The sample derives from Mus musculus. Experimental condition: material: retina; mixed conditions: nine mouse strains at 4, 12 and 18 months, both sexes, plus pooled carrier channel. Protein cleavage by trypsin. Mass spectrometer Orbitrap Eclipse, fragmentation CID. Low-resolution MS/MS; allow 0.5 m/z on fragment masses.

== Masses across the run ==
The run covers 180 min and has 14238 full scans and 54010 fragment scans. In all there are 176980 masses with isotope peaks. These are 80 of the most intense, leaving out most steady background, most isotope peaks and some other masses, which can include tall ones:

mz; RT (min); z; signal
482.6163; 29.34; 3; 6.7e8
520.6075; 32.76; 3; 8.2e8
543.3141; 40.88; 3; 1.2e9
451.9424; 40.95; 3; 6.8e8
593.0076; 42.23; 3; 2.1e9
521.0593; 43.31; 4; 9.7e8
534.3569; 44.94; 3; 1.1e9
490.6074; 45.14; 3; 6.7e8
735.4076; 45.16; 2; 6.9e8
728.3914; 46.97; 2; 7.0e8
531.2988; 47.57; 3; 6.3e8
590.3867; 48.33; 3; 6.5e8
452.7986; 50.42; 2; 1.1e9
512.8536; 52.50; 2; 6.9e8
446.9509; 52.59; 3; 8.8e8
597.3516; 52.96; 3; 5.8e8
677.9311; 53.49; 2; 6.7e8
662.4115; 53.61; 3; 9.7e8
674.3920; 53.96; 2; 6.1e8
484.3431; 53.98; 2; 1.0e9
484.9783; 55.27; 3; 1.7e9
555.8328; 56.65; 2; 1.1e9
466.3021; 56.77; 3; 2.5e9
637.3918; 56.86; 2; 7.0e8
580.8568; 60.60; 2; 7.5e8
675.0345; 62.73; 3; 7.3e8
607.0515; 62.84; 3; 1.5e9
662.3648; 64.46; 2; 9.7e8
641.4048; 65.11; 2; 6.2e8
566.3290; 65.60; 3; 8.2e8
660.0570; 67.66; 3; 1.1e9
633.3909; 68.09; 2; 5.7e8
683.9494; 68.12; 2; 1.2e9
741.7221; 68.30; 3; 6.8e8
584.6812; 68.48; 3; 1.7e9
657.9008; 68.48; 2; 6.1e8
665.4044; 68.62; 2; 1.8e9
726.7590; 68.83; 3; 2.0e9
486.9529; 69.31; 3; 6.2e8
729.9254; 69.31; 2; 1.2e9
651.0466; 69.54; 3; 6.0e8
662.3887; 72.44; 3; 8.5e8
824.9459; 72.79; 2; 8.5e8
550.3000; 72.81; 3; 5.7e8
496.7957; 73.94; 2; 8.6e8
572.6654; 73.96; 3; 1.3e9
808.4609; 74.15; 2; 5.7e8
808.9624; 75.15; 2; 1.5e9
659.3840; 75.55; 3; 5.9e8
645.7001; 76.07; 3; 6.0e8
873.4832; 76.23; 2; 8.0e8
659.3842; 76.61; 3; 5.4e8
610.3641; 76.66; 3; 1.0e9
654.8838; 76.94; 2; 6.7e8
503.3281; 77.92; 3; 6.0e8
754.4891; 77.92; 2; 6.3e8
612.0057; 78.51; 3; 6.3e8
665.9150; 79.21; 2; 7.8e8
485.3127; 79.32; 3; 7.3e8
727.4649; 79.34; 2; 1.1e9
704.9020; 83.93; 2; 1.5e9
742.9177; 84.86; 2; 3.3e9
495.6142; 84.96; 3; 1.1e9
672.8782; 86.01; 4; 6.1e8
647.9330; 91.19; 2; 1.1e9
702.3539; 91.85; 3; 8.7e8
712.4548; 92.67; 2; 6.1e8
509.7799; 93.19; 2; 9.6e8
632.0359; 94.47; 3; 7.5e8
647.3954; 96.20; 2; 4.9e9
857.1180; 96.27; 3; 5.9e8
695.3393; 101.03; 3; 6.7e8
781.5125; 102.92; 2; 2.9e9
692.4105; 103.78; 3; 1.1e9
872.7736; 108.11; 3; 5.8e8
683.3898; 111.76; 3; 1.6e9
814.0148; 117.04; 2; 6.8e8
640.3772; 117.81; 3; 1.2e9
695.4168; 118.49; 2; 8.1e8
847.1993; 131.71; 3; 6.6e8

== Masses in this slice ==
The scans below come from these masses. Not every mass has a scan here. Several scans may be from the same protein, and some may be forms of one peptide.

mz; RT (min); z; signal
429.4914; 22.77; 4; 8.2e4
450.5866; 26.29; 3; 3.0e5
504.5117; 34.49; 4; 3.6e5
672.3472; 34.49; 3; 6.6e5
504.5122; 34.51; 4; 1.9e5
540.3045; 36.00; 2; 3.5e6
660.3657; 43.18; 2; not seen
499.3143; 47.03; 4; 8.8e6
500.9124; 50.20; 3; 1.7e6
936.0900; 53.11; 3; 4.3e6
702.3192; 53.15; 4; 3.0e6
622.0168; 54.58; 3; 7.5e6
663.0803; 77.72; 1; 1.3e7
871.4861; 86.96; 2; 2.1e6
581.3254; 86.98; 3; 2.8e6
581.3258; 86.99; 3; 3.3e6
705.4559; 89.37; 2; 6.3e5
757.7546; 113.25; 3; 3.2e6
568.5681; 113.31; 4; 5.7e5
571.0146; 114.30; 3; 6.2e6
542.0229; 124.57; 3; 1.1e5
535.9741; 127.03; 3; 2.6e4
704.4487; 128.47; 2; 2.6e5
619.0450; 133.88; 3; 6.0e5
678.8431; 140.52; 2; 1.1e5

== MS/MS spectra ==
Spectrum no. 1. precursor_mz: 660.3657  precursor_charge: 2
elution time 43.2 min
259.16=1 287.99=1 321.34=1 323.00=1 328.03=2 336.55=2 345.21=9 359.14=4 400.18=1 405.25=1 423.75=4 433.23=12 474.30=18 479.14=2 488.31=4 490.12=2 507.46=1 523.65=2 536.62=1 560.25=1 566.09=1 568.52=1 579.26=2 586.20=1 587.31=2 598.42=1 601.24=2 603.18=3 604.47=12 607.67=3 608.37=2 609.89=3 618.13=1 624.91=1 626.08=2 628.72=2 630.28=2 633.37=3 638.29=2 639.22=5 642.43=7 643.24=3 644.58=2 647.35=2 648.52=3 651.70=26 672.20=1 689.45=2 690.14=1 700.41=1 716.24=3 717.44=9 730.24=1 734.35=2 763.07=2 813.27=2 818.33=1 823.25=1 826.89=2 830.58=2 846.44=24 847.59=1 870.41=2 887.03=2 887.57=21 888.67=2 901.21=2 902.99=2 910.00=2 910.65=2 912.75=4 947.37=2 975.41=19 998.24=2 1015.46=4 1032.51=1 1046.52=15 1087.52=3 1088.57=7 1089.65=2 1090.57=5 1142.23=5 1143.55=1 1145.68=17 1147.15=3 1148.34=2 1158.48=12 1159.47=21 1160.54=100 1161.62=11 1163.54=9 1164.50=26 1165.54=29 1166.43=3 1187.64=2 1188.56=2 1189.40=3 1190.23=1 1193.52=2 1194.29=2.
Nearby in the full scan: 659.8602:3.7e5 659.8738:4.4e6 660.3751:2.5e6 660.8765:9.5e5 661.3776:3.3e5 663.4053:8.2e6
Leading candidate: (tmtpro)-QGNIEEAVR
Match probability: 0.99
Other candidates: nothing close
From: UDP-N-acetylglucosamine--peptide N-acetylglucosaminyltransferase 110 kDa subunit (Ogt, Q8CGY8)
Fragment ions: [(651.70, "prec-18^2"), (846.44, "b(5)"), (887.57, "y(8)"), (975.41, "b(6)"), (474.30, "y(4)"), (1145.68, "b(8)"), (1046.52, "b(7)"), (433.23, "b(1)"), (604.47, "b(3)"), (717.44, "b(4)"), (345.21, "y(3)"), (587.31, "b(3)-17"), (830.58, "y(7)"), (888.67, "y(8) iso1"), (847.59, "b(5) iso1")]

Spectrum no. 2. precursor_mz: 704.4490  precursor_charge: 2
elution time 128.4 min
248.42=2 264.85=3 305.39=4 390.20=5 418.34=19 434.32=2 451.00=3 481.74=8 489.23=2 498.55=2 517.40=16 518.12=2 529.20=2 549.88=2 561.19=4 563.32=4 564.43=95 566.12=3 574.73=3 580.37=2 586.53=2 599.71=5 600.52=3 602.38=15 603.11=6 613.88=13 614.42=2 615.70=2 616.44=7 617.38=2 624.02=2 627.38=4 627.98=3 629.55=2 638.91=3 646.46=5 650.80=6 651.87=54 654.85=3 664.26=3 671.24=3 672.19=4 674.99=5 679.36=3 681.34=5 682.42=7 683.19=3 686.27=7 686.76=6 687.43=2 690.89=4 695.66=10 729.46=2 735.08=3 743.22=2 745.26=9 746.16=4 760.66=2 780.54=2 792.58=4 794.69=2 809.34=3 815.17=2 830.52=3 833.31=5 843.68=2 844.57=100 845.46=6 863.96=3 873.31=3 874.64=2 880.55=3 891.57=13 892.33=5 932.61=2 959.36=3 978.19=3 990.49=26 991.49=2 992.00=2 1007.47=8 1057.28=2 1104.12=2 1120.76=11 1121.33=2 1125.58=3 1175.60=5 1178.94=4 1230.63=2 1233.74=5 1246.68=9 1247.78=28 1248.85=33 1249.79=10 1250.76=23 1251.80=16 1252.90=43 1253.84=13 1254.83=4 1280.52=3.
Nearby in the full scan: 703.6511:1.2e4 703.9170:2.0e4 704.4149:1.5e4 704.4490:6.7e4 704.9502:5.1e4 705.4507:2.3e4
Leading candidate: (tmtpro)-LVVLDYIIR
Match probability: 0.99
Other candidates: nothing close
From: Phosphatidylinositol 4-kinase type 2-alpha (Pi4k2a, Q2TBE6)
Fragment ions: [(844.57, "b(5)"), (564.43, "y(4)"), (990.49, "y(8)"), (418.34, "b(1)"), (517.40, "b(2)"), (891.57, "y(7)"), (1120.76, "b(7)"), (695.66, "prec-18^2"), (616.44, "b(3)"), (845.46, "b(5) iso1"), (1233.74, "b(8)"), (792.58, "y(6)"), (679.36, "y(5)"), (991.49, "y(8) iso1"), (617.38, "b(3) iso1"), (729.46, "b(4)")]

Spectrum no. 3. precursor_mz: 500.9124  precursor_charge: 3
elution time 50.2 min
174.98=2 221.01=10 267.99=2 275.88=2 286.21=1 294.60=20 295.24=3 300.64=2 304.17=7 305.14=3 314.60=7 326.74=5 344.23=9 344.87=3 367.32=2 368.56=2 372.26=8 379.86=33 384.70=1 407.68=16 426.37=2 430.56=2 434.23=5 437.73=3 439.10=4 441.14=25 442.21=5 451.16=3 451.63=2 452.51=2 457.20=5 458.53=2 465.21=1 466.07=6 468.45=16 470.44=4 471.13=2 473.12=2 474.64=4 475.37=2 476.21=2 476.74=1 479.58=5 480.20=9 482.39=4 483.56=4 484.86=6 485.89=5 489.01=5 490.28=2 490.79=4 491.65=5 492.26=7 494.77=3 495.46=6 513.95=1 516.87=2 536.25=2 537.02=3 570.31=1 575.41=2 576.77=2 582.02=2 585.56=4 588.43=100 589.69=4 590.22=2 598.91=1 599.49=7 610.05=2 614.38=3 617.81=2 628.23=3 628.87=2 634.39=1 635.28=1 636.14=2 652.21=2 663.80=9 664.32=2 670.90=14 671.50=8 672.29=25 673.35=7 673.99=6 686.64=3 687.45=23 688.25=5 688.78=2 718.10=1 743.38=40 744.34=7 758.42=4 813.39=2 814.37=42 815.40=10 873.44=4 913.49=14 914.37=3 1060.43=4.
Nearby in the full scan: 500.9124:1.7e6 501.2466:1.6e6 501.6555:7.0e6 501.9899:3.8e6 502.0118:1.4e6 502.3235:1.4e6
Leading candidate: (tmtpro)-YC(cam)DAVFHER
Match probability: 0.99
Other candidates: nothing close
From: Transcriptional repressor CTCF (Ctcf, Q61164)
Fragment ions: [(588.43, "y(4)"), (814.37, "b(4)"), (743.38, "b(3)"), (379.86, "y(6)^2"), (441.14, "y(3)"), (687.45, "y(5)"), (294.60, "y(4)^2"), (468.45, "b(1)"), (407.68, "b(4)^2"), (913.49, "b(5)"), (815.40, "b(4) iso1"), (221.01, "y(3)^2"), (663.80, "b(8)^2"), (344.23, "y(5)^2"), (599.49, "b(7)^2"), (744.34, "b(3) iso1"), (304.17, "y(2)"), (442.21, "y(3) iso1"), (688.25, "y(5) iso1"), (758.42, "y(6)"), (873.44, "y(7)"), (914.37, "b(5) iso1")]

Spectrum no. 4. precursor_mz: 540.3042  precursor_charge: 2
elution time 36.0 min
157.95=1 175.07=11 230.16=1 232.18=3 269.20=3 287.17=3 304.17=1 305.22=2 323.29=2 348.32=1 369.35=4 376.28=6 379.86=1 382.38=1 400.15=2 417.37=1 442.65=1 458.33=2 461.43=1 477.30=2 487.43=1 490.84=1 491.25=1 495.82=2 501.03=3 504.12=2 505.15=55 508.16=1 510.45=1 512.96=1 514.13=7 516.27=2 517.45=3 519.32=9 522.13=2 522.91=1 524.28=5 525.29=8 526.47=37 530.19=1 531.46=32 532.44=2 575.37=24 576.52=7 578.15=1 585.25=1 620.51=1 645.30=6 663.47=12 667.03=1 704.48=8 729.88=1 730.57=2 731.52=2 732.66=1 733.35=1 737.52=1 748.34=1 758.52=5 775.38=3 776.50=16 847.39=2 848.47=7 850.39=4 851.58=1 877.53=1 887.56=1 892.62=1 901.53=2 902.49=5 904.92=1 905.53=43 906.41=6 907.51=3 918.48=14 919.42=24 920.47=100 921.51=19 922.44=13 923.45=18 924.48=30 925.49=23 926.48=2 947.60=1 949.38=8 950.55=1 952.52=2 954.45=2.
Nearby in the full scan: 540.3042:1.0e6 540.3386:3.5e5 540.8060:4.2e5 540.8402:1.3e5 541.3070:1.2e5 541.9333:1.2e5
Leading candidate: (tmtpro)-AEASLER
Match probability: 0.99
Other candidates: nothing close
From: SUMO-activating enzyme subunit 1 (Sae1, Q9R1T2)
Fragment ions: [(505.15, "b(2)"), (905.53, "b(6)"), (531.46, "prec-18^2"), (575.37, "y(5)"), (776.50, "b(5)"), (663.47, "b(4)"), (175.07, "y(1)"), (704.48, "y(6)"), (376.28, "b(1)"), (906.41, "b(6) iso1"), (645.30, "b(4)-18"), (758.52, "b(5)-18"), (287.17, "y(2)-17")]

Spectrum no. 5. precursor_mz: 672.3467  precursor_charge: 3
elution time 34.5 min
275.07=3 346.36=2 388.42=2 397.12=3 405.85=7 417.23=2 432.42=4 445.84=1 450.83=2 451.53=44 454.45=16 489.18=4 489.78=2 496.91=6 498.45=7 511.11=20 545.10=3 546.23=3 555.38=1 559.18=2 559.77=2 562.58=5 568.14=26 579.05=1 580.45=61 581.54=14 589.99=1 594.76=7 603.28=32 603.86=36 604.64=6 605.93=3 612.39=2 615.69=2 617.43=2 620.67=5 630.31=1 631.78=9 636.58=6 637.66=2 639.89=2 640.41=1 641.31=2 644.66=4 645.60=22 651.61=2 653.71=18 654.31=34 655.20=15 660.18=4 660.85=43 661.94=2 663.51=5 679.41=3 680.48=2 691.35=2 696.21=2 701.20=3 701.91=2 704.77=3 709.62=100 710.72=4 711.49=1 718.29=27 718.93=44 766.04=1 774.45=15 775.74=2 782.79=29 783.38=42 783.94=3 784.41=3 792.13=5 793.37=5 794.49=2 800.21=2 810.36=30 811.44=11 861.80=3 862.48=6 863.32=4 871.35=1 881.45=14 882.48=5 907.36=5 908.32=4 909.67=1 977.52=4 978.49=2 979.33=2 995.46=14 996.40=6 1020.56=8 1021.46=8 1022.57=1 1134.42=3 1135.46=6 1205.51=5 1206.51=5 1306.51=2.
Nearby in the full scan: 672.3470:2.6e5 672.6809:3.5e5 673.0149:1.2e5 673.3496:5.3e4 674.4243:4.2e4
Leading candidate: HHAAYVNNLNATEEK(tmtpro)
Match probability: 0.99
Other candidates: nothing close
From: Superoxide dismutase [Mn], mitochondrial (Sod2, P09671)
Fragment ions: [(709.62, "y(3)"), (580.45, "y(2)"), (451.53, "y(1)"), (654.31, "b(12)^2"), (603.28, "b(11)^2"), (810.36, "y(4)"), (782.79, "b(14)^2"), (718.29, "b(13)^2 or y(10)^2"), (568.14, "b(10)^2"), (511.11, "b(9)^2"), (454.45, "b(8)^2"), (995.46, "y(6)"), (581.54, "y(2) iso1"), (881.45, "y(5)"), (811.44, "y(4) iso1"), (1020.56, "b(9)"), (996.40, "y(6) iso1"), (882.48, "y(5) iso1"), (907.36, "b(8)"), (1205.51, "b(11)"), (710.72, "y(3) iso1"), (977.52, "y(6)-18"), (275.07, "b(2)"), (679.41, "b(6)"), (417.23, "b(4)"), (978.49, "y(6)-18 iso1"), (346.36, "b(3)")]

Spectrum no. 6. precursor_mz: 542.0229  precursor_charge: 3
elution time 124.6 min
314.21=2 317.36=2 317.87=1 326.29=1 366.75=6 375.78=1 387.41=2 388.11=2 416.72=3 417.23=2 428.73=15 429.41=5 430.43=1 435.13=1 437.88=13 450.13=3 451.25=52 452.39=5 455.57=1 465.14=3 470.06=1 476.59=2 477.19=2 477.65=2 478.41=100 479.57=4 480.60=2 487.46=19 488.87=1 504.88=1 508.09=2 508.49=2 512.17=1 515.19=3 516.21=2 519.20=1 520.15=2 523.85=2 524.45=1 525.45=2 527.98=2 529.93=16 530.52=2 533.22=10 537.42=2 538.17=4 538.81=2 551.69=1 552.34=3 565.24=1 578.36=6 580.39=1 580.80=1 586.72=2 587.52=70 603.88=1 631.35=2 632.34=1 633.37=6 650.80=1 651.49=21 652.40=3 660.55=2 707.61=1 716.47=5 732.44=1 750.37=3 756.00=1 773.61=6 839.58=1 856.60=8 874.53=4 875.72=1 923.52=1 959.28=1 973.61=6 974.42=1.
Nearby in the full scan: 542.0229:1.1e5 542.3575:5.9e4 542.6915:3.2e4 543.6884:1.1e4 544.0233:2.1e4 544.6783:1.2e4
Leading candidate: (tmtpro)-LEILTVLSK(tmtpro)
Match probability: 0.99
Other candidates: nothing close
From: Peroxisomal ATPase PEX1 (Pex1, Q5BL07)
Fragment ions: [(478.41, "b(6)-18^2"), (587.52, "b(8)^2"), (451.25, "y(1)"), (651.49, "y(3)"), (487.46, "b(6)^2"), (428.73, "b(5)-18^2"), (437.88, "b(5)^2"), (856.60, "b(5)-18"), (633.37, "y(3)-18"), (973.61, "b(6)"), (773.61, "b(4)"), (578.36, "b(8)-18^2"), (452.39, "y(1) iso1"), (874.53, "b(5)"), (750.37, "y(4)"), (652.40, "y(3) iso1"), (387.41, "b(4)^2"), (875.72, "b(5) iso1"), (974.42, "b(6) iso1")]

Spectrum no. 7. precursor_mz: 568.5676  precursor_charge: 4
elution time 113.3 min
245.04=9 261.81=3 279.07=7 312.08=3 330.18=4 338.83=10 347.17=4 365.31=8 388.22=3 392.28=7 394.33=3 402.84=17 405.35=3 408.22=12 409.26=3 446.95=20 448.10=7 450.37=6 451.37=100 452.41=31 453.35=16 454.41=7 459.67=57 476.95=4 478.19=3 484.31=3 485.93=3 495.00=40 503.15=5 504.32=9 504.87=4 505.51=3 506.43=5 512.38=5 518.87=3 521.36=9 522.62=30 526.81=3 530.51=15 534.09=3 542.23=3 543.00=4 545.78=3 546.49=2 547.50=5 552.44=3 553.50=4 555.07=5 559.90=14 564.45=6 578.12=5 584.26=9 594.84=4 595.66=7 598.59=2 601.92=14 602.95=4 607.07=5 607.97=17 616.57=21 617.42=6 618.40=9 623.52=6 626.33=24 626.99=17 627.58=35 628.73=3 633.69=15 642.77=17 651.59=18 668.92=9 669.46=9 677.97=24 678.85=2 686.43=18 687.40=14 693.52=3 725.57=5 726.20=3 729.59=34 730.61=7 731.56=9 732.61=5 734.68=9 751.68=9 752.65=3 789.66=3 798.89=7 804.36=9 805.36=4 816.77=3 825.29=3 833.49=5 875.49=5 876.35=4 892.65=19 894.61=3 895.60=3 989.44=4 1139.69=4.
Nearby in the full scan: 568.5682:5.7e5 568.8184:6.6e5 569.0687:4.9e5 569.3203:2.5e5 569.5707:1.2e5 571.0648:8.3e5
Leading candidate: (tmtpro)-NQEQLAAELAEFTAK(tmtpro)
Match probability: 0.99
Other candidates: nothing close
From: Radixin (Rdx, P26043)
Fragment ions: [(451.37, "y(1)"), (495.00, "b(6)^2"), (452.41, "y(1) iso1"), (522.62, "y(2)"), (677.97, "y(10)^2 or b(10)-18^2"), (651.59, "b(9)^2"), (402.84, "b(4)^2"), (530.51, "b(7)^2"), (338.83, "b(3)^2"), (751.68, "b(11)^2"), (668.92, "y(10)-18^2"), (734.68, "y(11)^2"), (521.36, "b(7)-18^2"), (804.36, "b(4)"), (504.32, "y(2)-18"), (623.52, "y(3)"), (805.36, "b(4) iso1")]

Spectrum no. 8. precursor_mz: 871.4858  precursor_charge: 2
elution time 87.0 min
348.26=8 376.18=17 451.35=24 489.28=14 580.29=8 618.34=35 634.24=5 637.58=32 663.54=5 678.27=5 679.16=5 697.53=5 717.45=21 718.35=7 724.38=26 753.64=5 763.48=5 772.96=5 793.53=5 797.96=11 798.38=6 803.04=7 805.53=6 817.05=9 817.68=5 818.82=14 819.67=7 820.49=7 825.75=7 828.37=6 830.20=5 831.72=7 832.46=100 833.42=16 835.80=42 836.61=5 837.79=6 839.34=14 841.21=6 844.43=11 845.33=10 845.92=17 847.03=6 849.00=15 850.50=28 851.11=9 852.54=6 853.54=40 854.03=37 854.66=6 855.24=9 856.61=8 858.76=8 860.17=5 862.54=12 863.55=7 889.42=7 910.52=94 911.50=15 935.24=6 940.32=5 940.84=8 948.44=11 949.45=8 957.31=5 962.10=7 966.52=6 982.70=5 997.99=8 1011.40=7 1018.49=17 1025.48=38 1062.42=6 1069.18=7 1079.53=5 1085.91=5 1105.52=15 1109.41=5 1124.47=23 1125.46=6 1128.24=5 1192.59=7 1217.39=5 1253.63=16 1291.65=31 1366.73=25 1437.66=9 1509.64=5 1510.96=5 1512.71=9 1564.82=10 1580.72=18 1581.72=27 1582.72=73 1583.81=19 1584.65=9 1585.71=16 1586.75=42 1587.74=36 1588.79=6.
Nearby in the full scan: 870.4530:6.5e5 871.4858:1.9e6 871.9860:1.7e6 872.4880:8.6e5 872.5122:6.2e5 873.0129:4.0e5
Leading candidate: (tmtpro)-ALEVDWSGEK(tmtpro)
Match probability: 0.99
Other candidates: nothing close
From: SUMO-activating enzyme subunit 1 (Sae1, Q9R1T2)
Fragment ions: [(832.46, "b(5)"), (910.52, "y(5)"), (1025.48, "y(6)"), (618.34, "b(3)"), (1291.65, "b(9)"), (724.38, "y(4)"), (1366.73, "y(9)"), (451.35, "y(1)"), (1124.47, "y(7)"), (717.45, "b(4)"), (376.18, "b(1)"), (1018.49, "b(6)"), (833.42, "b(5) iso1"), (1253.63, "y(8)"), (1105.52, "b(7)"), (911.50, "y(5) iso1"), (489.28, "b(2)"), (862.54, "prec-18^2"), (580.29, "y(2)"), (348.26, "a(1)"), (718.35, "b(4) iso1"), (1125.46, "y(7) iso1")]

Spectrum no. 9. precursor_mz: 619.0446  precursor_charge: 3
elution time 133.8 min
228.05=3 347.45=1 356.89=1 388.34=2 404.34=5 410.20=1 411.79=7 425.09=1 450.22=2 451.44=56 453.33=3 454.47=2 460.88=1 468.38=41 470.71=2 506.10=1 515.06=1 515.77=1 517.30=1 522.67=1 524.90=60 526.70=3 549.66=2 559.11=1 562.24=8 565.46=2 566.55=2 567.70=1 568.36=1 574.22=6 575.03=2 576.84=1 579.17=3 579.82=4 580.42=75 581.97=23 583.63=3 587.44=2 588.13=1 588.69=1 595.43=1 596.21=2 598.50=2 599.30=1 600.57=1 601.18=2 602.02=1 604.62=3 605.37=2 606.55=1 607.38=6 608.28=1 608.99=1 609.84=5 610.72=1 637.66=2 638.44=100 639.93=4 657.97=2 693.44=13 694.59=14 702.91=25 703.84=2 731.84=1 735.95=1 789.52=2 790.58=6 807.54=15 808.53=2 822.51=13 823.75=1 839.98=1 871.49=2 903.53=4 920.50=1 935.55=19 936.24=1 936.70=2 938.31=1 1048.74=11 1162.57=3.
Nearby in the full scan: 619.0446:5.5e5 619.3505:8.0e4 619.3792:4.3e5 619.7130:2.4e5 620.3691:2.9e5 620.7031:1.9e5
Leading candidate: (tmtpro)-LFQELLNLEK(tmtpro)
Match probability: 0.99
Other candidates: nothing close
From: GTP-binding protein Di-Ras2 (Diras2, Q5PR73)
Fragment ions: [(638.44, "b(8)^2"), (580.42, "y(2)"), (524.90, "b(6)^2"), (451.44, "y(1)"), (468.38, "b(5)^2"), (702.91, "b(9)^2"), (581.97, "y(7)^2 or b(7)^2"), (935.55, "b(5)"), (807.54, "y(4)"), (822.51, "b(4)"), (693.44, "y(3) or b(3)"), (1048.74, "b(6)"), (790.58, "y(4)-17"), (404.34, "y(4)^2"), (565.46, "b(2)"), (808.53, "y(4) iso1")]

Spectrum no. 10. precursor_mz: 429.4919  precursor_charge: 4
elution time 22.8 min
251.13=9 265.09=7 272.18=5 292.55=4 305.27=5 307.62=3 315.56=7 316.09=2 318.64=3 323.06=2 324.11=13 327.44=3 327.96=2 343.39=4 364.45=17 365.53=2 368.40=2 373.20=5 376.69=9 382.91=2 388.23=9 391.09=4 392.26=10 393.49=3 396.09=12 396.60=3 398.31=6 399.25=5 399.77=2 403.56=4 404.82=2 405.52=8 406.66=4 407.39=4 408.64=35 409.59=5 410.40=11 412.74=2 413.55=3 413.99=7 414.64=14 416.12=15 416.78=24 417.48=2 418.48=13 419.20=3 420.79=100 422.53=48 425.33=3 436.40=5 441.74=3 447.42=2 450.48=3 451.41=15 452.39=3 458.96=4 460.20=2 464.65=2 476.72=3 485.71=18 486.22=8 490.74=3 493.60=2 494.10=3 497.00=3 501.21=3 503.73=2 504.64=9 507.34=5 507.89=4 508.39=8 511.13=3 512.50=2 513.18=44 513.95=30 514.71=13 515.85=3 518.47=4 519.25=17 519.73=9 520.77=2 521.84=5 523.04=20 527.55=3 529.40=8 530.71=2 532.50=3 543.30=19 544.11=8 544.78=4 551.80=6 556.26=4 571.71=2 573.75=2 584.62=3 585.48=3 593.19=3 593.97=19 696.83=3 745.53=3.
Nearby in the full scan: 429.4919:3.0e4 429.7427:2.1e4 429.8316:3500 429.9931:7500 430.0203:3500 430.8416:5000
Leading candidate: (tmtpro)-SHTDERPHK(tmtpro)
Match probability: 0.95
Other candidates: nothing close
From: Transcriptional repressor CTCF (Ctcf, Q61164)
Fragment ions: [(422.53, "b(8)^3"), (593.97, "y(7)^2"), (543.30, "y(6)^2"), (485.71, "y(5)^2"), (364.45, "b(4)-18^2 or a(1)"), (451.41, "y(1)"), (392.26, "b(1)"), (376.69, "b(7)^3"), (529.40, "b(2)"), (452.39, "y(1) iso1")]

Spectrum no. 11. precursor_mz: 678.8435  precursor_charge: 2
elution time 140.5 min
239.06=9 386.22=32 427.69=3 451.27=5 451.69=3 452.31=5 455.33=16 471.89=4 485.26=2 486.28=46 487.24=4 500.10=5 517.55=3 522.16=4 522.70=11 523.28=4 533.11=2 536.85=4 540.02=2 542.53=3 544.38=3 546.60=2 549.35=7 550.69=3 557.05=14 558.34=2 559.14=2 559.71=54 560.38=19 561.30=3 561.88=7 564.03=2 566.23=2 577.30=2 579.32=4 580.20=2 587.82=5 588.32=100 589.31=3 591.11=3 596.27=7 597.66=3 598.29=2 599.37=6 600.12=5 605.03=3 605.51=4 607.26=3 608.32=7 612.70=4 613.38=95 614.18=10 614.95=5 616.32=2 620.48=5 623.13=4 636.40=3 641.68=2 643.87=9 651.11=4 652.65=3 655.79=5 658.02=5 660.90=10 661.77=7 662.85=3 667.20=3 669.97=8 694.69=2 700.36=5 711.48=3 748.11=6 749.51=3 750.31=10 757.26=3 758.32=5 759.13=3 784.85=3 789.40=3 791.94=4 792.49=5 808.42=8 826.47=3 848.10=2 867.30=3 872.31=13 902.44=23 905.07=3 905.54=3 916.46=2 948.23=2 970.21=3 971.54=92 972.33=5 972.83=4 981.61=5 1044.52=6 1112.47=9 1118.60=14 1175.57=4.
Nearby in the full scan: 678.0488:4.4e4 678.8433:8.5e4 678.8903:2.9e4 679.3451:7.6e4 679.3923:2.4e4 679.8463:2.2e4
Leading candidate: (tmtpro)-FFTGDVFGY
Match probability: 0.99
Other candidates: nothing close
From: SUMO-activating enzyme subunit 1 (Sae1, Q9R1T2)
Fragment ions: [(971.54, "b(6)"), (386.22, "y(3)"), (1118.60, "b(7)"), (239.06, "y(2)"), (669.97, "prec-18^2"), (599.37, "b(2)"), (758.32, "y(7)"), (700.36, "b(3)"), (452.31, "b(1)"), (1175.57, "b(8)"), (759.13, "y(7) iso1"), (485.26, "y(4)")]

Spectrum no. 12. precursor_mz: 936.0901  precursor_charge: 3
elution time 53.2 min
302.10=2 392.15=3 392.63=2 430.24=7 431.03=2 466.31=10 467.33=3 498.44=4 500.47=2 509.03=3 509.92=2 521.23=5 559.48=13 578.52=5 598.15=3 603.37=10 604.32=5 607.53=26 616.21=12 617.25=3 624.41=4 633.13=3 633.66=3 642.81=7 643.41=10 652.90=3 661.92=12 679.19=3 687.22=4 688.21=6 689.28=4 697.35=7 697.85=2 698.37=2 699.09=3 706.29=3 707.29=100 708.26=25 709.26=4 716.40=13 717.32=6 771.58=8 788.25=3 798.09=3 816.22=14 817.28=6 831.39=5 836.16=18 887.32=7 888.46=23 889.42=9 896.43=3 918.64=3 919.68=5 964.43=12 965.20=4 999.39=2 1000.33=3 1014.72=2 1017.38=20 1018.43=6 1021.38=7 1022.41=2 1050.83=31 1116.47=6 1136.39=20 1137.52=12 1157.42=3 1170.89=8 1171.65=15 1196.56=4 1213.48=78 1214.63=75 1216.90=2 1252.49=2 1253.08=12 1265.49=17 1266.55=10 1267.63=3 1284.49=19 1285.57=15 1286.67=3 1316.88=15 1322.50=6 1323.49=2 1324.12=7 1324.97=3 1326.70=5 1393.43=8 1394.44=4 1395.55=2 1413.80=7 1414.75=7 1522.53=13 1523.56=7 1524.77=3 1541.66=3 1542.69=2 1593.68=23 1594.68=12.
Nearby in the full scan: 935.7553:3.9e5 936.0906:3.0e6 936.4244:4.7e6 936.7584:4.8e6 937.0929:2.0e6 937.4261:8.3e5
Leading candidate: (tmtpro)-SEGEPC(cam)GDEGAEAPVEGDIHYQR
Match probability: 0.99
Other candidates: nothing close
From: Vesicular inhibitory amino acid transporter (Slc32a1, O35633)
Fragment ions: [(707.29, "b(4) or y(12)^2"), (1213.48, "y(10)"), (1050.83, "y(19)^2"), (607.53, "y(10)^2"), (1593.68, "b(13)"), (888.46, "y(7)"), (1017.38, "y(8)"), (1136.39, "b(8)"), (1284.49, "y(11)"), (836.16, "y(15)^2"), (1265.49, "b(9)"), (1285.57, "y(11) iso1"), (1316.88, "b(22)^2"), (1522.53, "b(12)"), (716.40, "y(5)"), (1137.52, "b(8) iso1"), (661.92, "b(10)^2"), (964.43, "b(6)"), (1594.68, "b(13) iso1"), (1266.55, "b(9) iso1"), (603.37, "y(4)"), (466.31, "y(3)"), (889.42, "y(7) iso1"), (1170.89, "b(20)^2"), (771.58, "y(14)^2"), (1393.43, "b(11)"), (697.35, "b(11)^2"), (1021.38, "b(7)"), (1523.56, "b(12) iso1"), (642.81, "y(11)^2"), (1322.50, "b(10)"), (717.32, "y(5) iso1"), (1116.47, "y(9)"), (1018.43, "y(8) iso1"), (604.32, "y(4) iso1"), (831.39, "y(6)"), (521.23, "b(2)"), (1394.44, "b(11) iso1"), (1196.56, "y(10)-17"), (392.15, "b(1)"), (467.33, "y(3) iso1"), (1541.66, "y(14)"), (1252.49, "b(21)^2"), (1022.41, "b(7) iso1"), (1323.49, "b(10) iso1"), (999.39, "y(8)-18"), (302.10, "y(4)^2"), (1542.69, "y(14) iso1")]

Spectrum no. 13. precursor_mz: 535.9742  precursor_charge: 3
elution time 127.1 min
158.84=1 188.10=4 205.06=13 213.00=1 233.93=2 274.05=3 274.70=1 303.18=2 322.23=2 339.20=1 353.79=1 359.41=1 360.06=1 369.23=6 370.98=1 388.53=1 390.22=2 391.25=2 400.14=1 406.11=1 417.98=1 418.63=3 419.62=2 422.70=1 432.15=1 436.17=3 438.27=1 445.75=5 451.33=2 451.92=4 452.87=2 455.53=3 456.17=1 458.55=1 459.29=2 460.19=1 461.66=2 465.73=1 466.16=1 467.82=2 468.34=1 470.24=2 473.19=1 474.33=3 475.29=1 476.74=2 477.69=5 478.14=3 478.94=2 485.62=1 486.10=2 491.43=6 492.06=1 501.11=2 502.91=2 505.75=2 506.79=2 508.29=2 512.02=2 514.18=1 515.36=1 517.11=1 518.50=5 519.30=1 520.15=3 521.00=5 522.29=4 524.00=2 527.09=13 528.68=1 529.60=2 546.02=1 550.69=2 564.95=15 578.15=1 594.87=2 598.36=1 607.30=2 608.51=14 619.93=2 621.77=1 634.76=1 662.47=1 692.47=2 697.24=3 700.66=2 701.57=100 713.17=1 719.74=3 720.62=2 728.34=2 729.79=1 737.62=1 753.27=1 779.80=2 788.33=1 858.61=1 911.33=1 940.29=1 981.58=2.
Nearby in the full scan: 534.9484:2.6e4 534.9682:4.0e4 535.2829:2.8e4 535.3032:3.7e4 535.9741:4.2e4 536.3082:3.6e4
Leading candidate: (tmtpro)-K(tmtpro)PFFSWW
Match probability: 0.98
Other candidates: nothing close
From: Phosphatidylinositol 4-kinase type 2-alpha (Pi4k2a, Q2TBE6)
Fragment ions: [(701.57, "b(6)^2"), (564.95, "b(4)^2"), (608.51, "b(5)^2"), (205.06, "y(1)"), (491.43, "b(3)^2"), (369.23, "b(1)^2"), (478.14, "y(3)"), (607.30, "y(4)-18")]

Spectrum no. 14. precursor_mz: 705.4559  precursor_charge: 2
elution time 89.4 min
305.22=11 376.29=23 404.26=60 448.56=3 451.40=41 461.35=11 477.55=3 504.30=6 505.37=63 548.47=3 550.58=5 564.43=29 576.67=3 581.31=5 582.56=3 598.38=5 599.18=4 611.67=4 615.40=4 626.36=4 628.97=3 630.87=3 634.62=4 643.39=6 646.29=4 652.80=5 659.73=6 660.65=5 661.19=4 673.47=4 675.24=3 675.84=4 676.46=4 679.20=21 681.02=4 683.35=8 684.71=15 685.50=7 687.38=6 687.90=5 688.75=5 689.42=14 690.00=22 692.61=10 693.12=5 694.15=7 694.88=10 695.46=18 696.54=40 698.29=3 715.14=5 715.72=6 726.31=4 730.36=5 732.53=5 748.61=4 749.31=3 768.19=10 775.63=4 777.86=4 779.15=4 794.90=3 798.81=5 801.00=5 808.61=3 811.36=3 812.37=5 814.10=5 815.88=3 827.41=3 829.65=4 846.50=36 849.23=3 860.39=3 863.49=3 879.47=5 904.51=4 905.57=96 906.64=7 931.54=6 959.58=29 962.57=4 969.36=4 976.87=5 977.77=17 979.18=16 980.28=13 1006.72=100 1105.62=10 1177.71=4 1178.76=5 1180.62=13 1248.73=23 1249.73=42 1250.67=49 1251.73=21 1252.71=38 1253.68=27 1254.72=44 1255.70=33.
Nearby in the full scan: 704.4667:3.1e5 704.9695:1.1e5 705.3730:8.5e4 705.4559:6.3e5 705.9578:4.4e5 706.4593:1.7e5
Leading candidate: (tmtpro)-VTPLMIK(tmtpro)
Match probability: 0.50
Other candidates: (tmtpro)-VTPIMLK(tmtpro) 0.50
Mass alone cannot separate the I and L versions.
From: Olfactory receptor 5P80 (Or5p80, Q8VG42) (or a close relative)
Fragment ions for the first candidate: [(1006.72, "y(6)"), (905.57, "y(5)"), (505.37, "b(2)"), (404.26, "b(1)"), (451.40, "y(1)"), (696.54, "prec-18^2"), (846.50, "b(5)"), (564.43, "y(2)"), (959.58, "b(6)"), (376.29, "a(1)"), (695.46, "y(3)"), (906.64, "y(5) iso1"), (808.61, "y(4)")]

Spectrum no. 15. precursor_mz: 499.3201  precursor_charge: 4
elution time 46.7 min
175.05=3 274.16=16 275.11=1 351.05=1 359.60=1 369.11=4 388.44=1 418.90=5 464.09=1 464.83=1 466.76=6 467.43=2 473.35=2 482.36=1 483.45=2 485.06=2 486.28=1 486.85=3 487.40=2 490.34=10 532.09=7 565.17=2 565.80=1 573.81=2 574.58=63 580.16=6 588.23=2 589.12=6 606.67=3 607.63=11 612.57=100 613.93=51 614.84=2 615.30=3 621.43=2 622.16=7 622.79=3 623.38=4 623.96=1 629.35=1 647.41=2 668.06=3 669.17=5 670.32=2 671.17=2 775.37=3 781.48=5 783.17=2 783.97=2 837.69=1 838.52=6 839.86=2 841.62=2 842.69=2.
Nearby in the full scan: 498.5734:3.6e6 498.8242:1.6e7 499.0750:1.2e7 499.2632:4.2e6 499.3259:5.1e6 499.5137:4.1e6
Leading candidate: (tmtpro)-K(tmtpro)VPEK(tmtpro)PEVR
Match probability: 0.98
Other candidates: nothing close
From: Spliceosome associated factor 3, U4/U6 recycling protein (Sart3, Q9JLI8)
Fragment ions: [(574.58, "b(7)^3"), (274.16, "y(2)"), (607.63, "b(8)^3"), (580.16, "y(7)^2"), (466.76, "y(5)^2"), (418.90, "b(2)^2"), (175.05, "y(1)")]

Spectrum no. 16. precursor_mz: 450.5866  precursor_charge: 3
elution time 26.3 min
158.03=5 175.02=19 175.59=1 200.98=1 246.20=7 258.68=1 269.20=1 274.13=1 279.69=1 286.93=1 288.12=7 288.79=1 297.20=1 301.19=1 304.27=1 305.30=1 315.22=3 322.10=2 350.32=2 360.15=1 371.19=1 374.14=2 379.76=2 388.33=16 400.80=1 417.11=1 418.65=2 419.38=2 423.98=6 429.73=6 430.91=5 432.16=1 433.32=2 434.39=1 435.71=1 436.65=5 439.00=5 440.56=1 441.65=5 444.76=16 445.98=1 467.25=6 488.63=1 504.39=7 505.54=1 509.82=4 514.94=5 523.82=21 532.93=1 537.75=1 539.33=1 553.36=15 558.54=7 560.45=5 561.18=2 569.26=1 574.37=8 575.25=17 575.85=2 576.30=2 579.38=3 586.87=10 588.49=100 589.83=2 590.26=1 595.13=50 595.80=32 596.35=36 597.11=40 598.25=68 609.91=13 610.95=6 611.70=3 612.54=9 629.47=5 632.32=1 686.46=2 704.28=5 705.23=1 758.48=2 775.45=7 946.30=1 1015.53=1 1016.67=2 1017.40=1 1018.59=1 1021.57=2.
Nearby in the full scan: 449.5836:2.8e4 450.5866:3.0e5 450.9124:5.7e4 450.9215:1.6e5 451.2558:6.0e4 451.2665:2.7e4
Leading candidate: (tmtpro)-NRAEASLER
Match probability: 0.99
Other candidates: nothing close
From: SUMO-activating enzyme subunit 1 (Sae1, Q9R1T2)
Fragment ions: [(588.49, "b(8)^2"), (523.82, "b(7)^2"), (175.02, "y(1)"), (575.25, "y(5) or b(2)"), (444.76, "prec-18^3"), (388.33, "y(7)^2 or b(4)^2"), (504.39, "y(4)"), (467.25, "b(6)^2"), (423.98, "b(5)^2"), (704.28, "y(6)"), (158.03, "y(1)-17"), (579.38, "b(8)-18^2"), (505.54, "y(4) iso1"), (705.23, "y(6) iso1")]

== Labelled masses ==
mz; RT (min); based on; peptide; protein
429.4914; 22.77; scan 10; (tmtpro)-SHTDERPHK(tmtpro); Ctcf
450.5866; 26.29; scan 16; (tmtpro)-NRAEASLER; Sae1
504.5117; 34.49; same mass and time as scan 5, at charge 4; HHAAYVNNLNATEEK(tmtpro); Sod2
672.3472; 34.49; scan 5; HHAAYVNNLNATEEK(tmtpro); Sod2
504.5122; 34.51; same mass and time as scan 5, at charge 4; HHAAYVNNLNATEEK(tmtpro); Sod2
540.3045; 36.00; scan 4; (tmtpro)-AEASLER; Sae1
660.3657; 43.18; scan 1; (tmtpro)-QGNIEEAVR; Ogt
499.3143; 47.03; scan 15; (tmtpro)-K(tmtpro)VPEK(tmtpro)PEVR; Sart3
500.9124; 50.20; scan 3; (tmtpro)-YC(cam)DAVFHER; Ctcf
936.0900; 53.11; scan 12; (tmtpro)-SEGEPC(cam)GDEGAEAPVEGDIHYQR; Slc32a1
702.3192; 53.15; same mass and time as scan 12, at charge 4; (tmtpro)-SEGEPC(cam)GDEGAEAPVEGDIHYQR; Slc32a1
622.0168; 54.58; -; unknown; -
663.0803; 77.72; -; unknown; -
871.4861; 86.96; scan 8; (tmtpro)-ALEVDWSGEK(tmtpro); Sae1
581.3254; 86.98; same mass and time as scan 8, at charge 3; (tmtpro)-ALEVDWSGEK(tmtpro); Sae1
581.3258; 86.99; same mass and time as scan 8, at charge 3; (tmtpro)-ALEVDWSGEK(tmtpro); Sae1
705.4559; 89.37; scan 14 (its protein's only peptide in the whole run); (tmtpro)-VTPLMIK(tmtpro) (I or L uncertain); Or5p80 (or a close relative) (rests on one peptide)
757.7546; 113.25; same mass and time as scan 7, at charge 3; (tmtpro)-NQEQLAAELAEFTAK(tmtpro); Rdx
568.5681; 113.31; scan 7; (tmtpro)-NQEQLAAELAEFTAK(tmtpro); Rdx
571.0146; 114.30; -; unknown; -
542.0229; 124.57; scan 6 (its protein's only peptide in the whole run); (tmtpro)-LEILTVLSK(tmtpro); Pex1 (rests on one peptide)
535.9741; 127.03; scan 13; (tmtpro)-K(tmtpro)PFFSWW; Pi4k2a
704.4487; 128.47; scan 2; (tmtpro)-LVVLDYIIR; Pi4k2a
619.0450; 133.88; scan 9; (tmtpro)-LFQELLNLEK(tmtpro); Diras2
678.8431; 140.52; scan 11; (tmtpro)-FFTGDVFGY; Sae1

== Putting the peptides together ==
- Scans 2 and 13: 2 peptides of Phosphatidylinositol 4-kinase type 2-alpha (Pi4k2a, Q2TBE6). These scans cover residues 297-305 and 473-479 of its 479 residues.
- Scans 3 and 10: 2 peptides of Transcriptional repressor CTCF (Ctcf, Q61164). These scans cover residues 287-295 and 471-479 of its 736 residues.
- Scans 4, 8, 11 and 16: 4 peptides of SUMO-activating enzyme subunit 1 (Sae1, Q9R1T2). These scans cover residues 94-102, 157-165 and 223-232 of its 350 residues.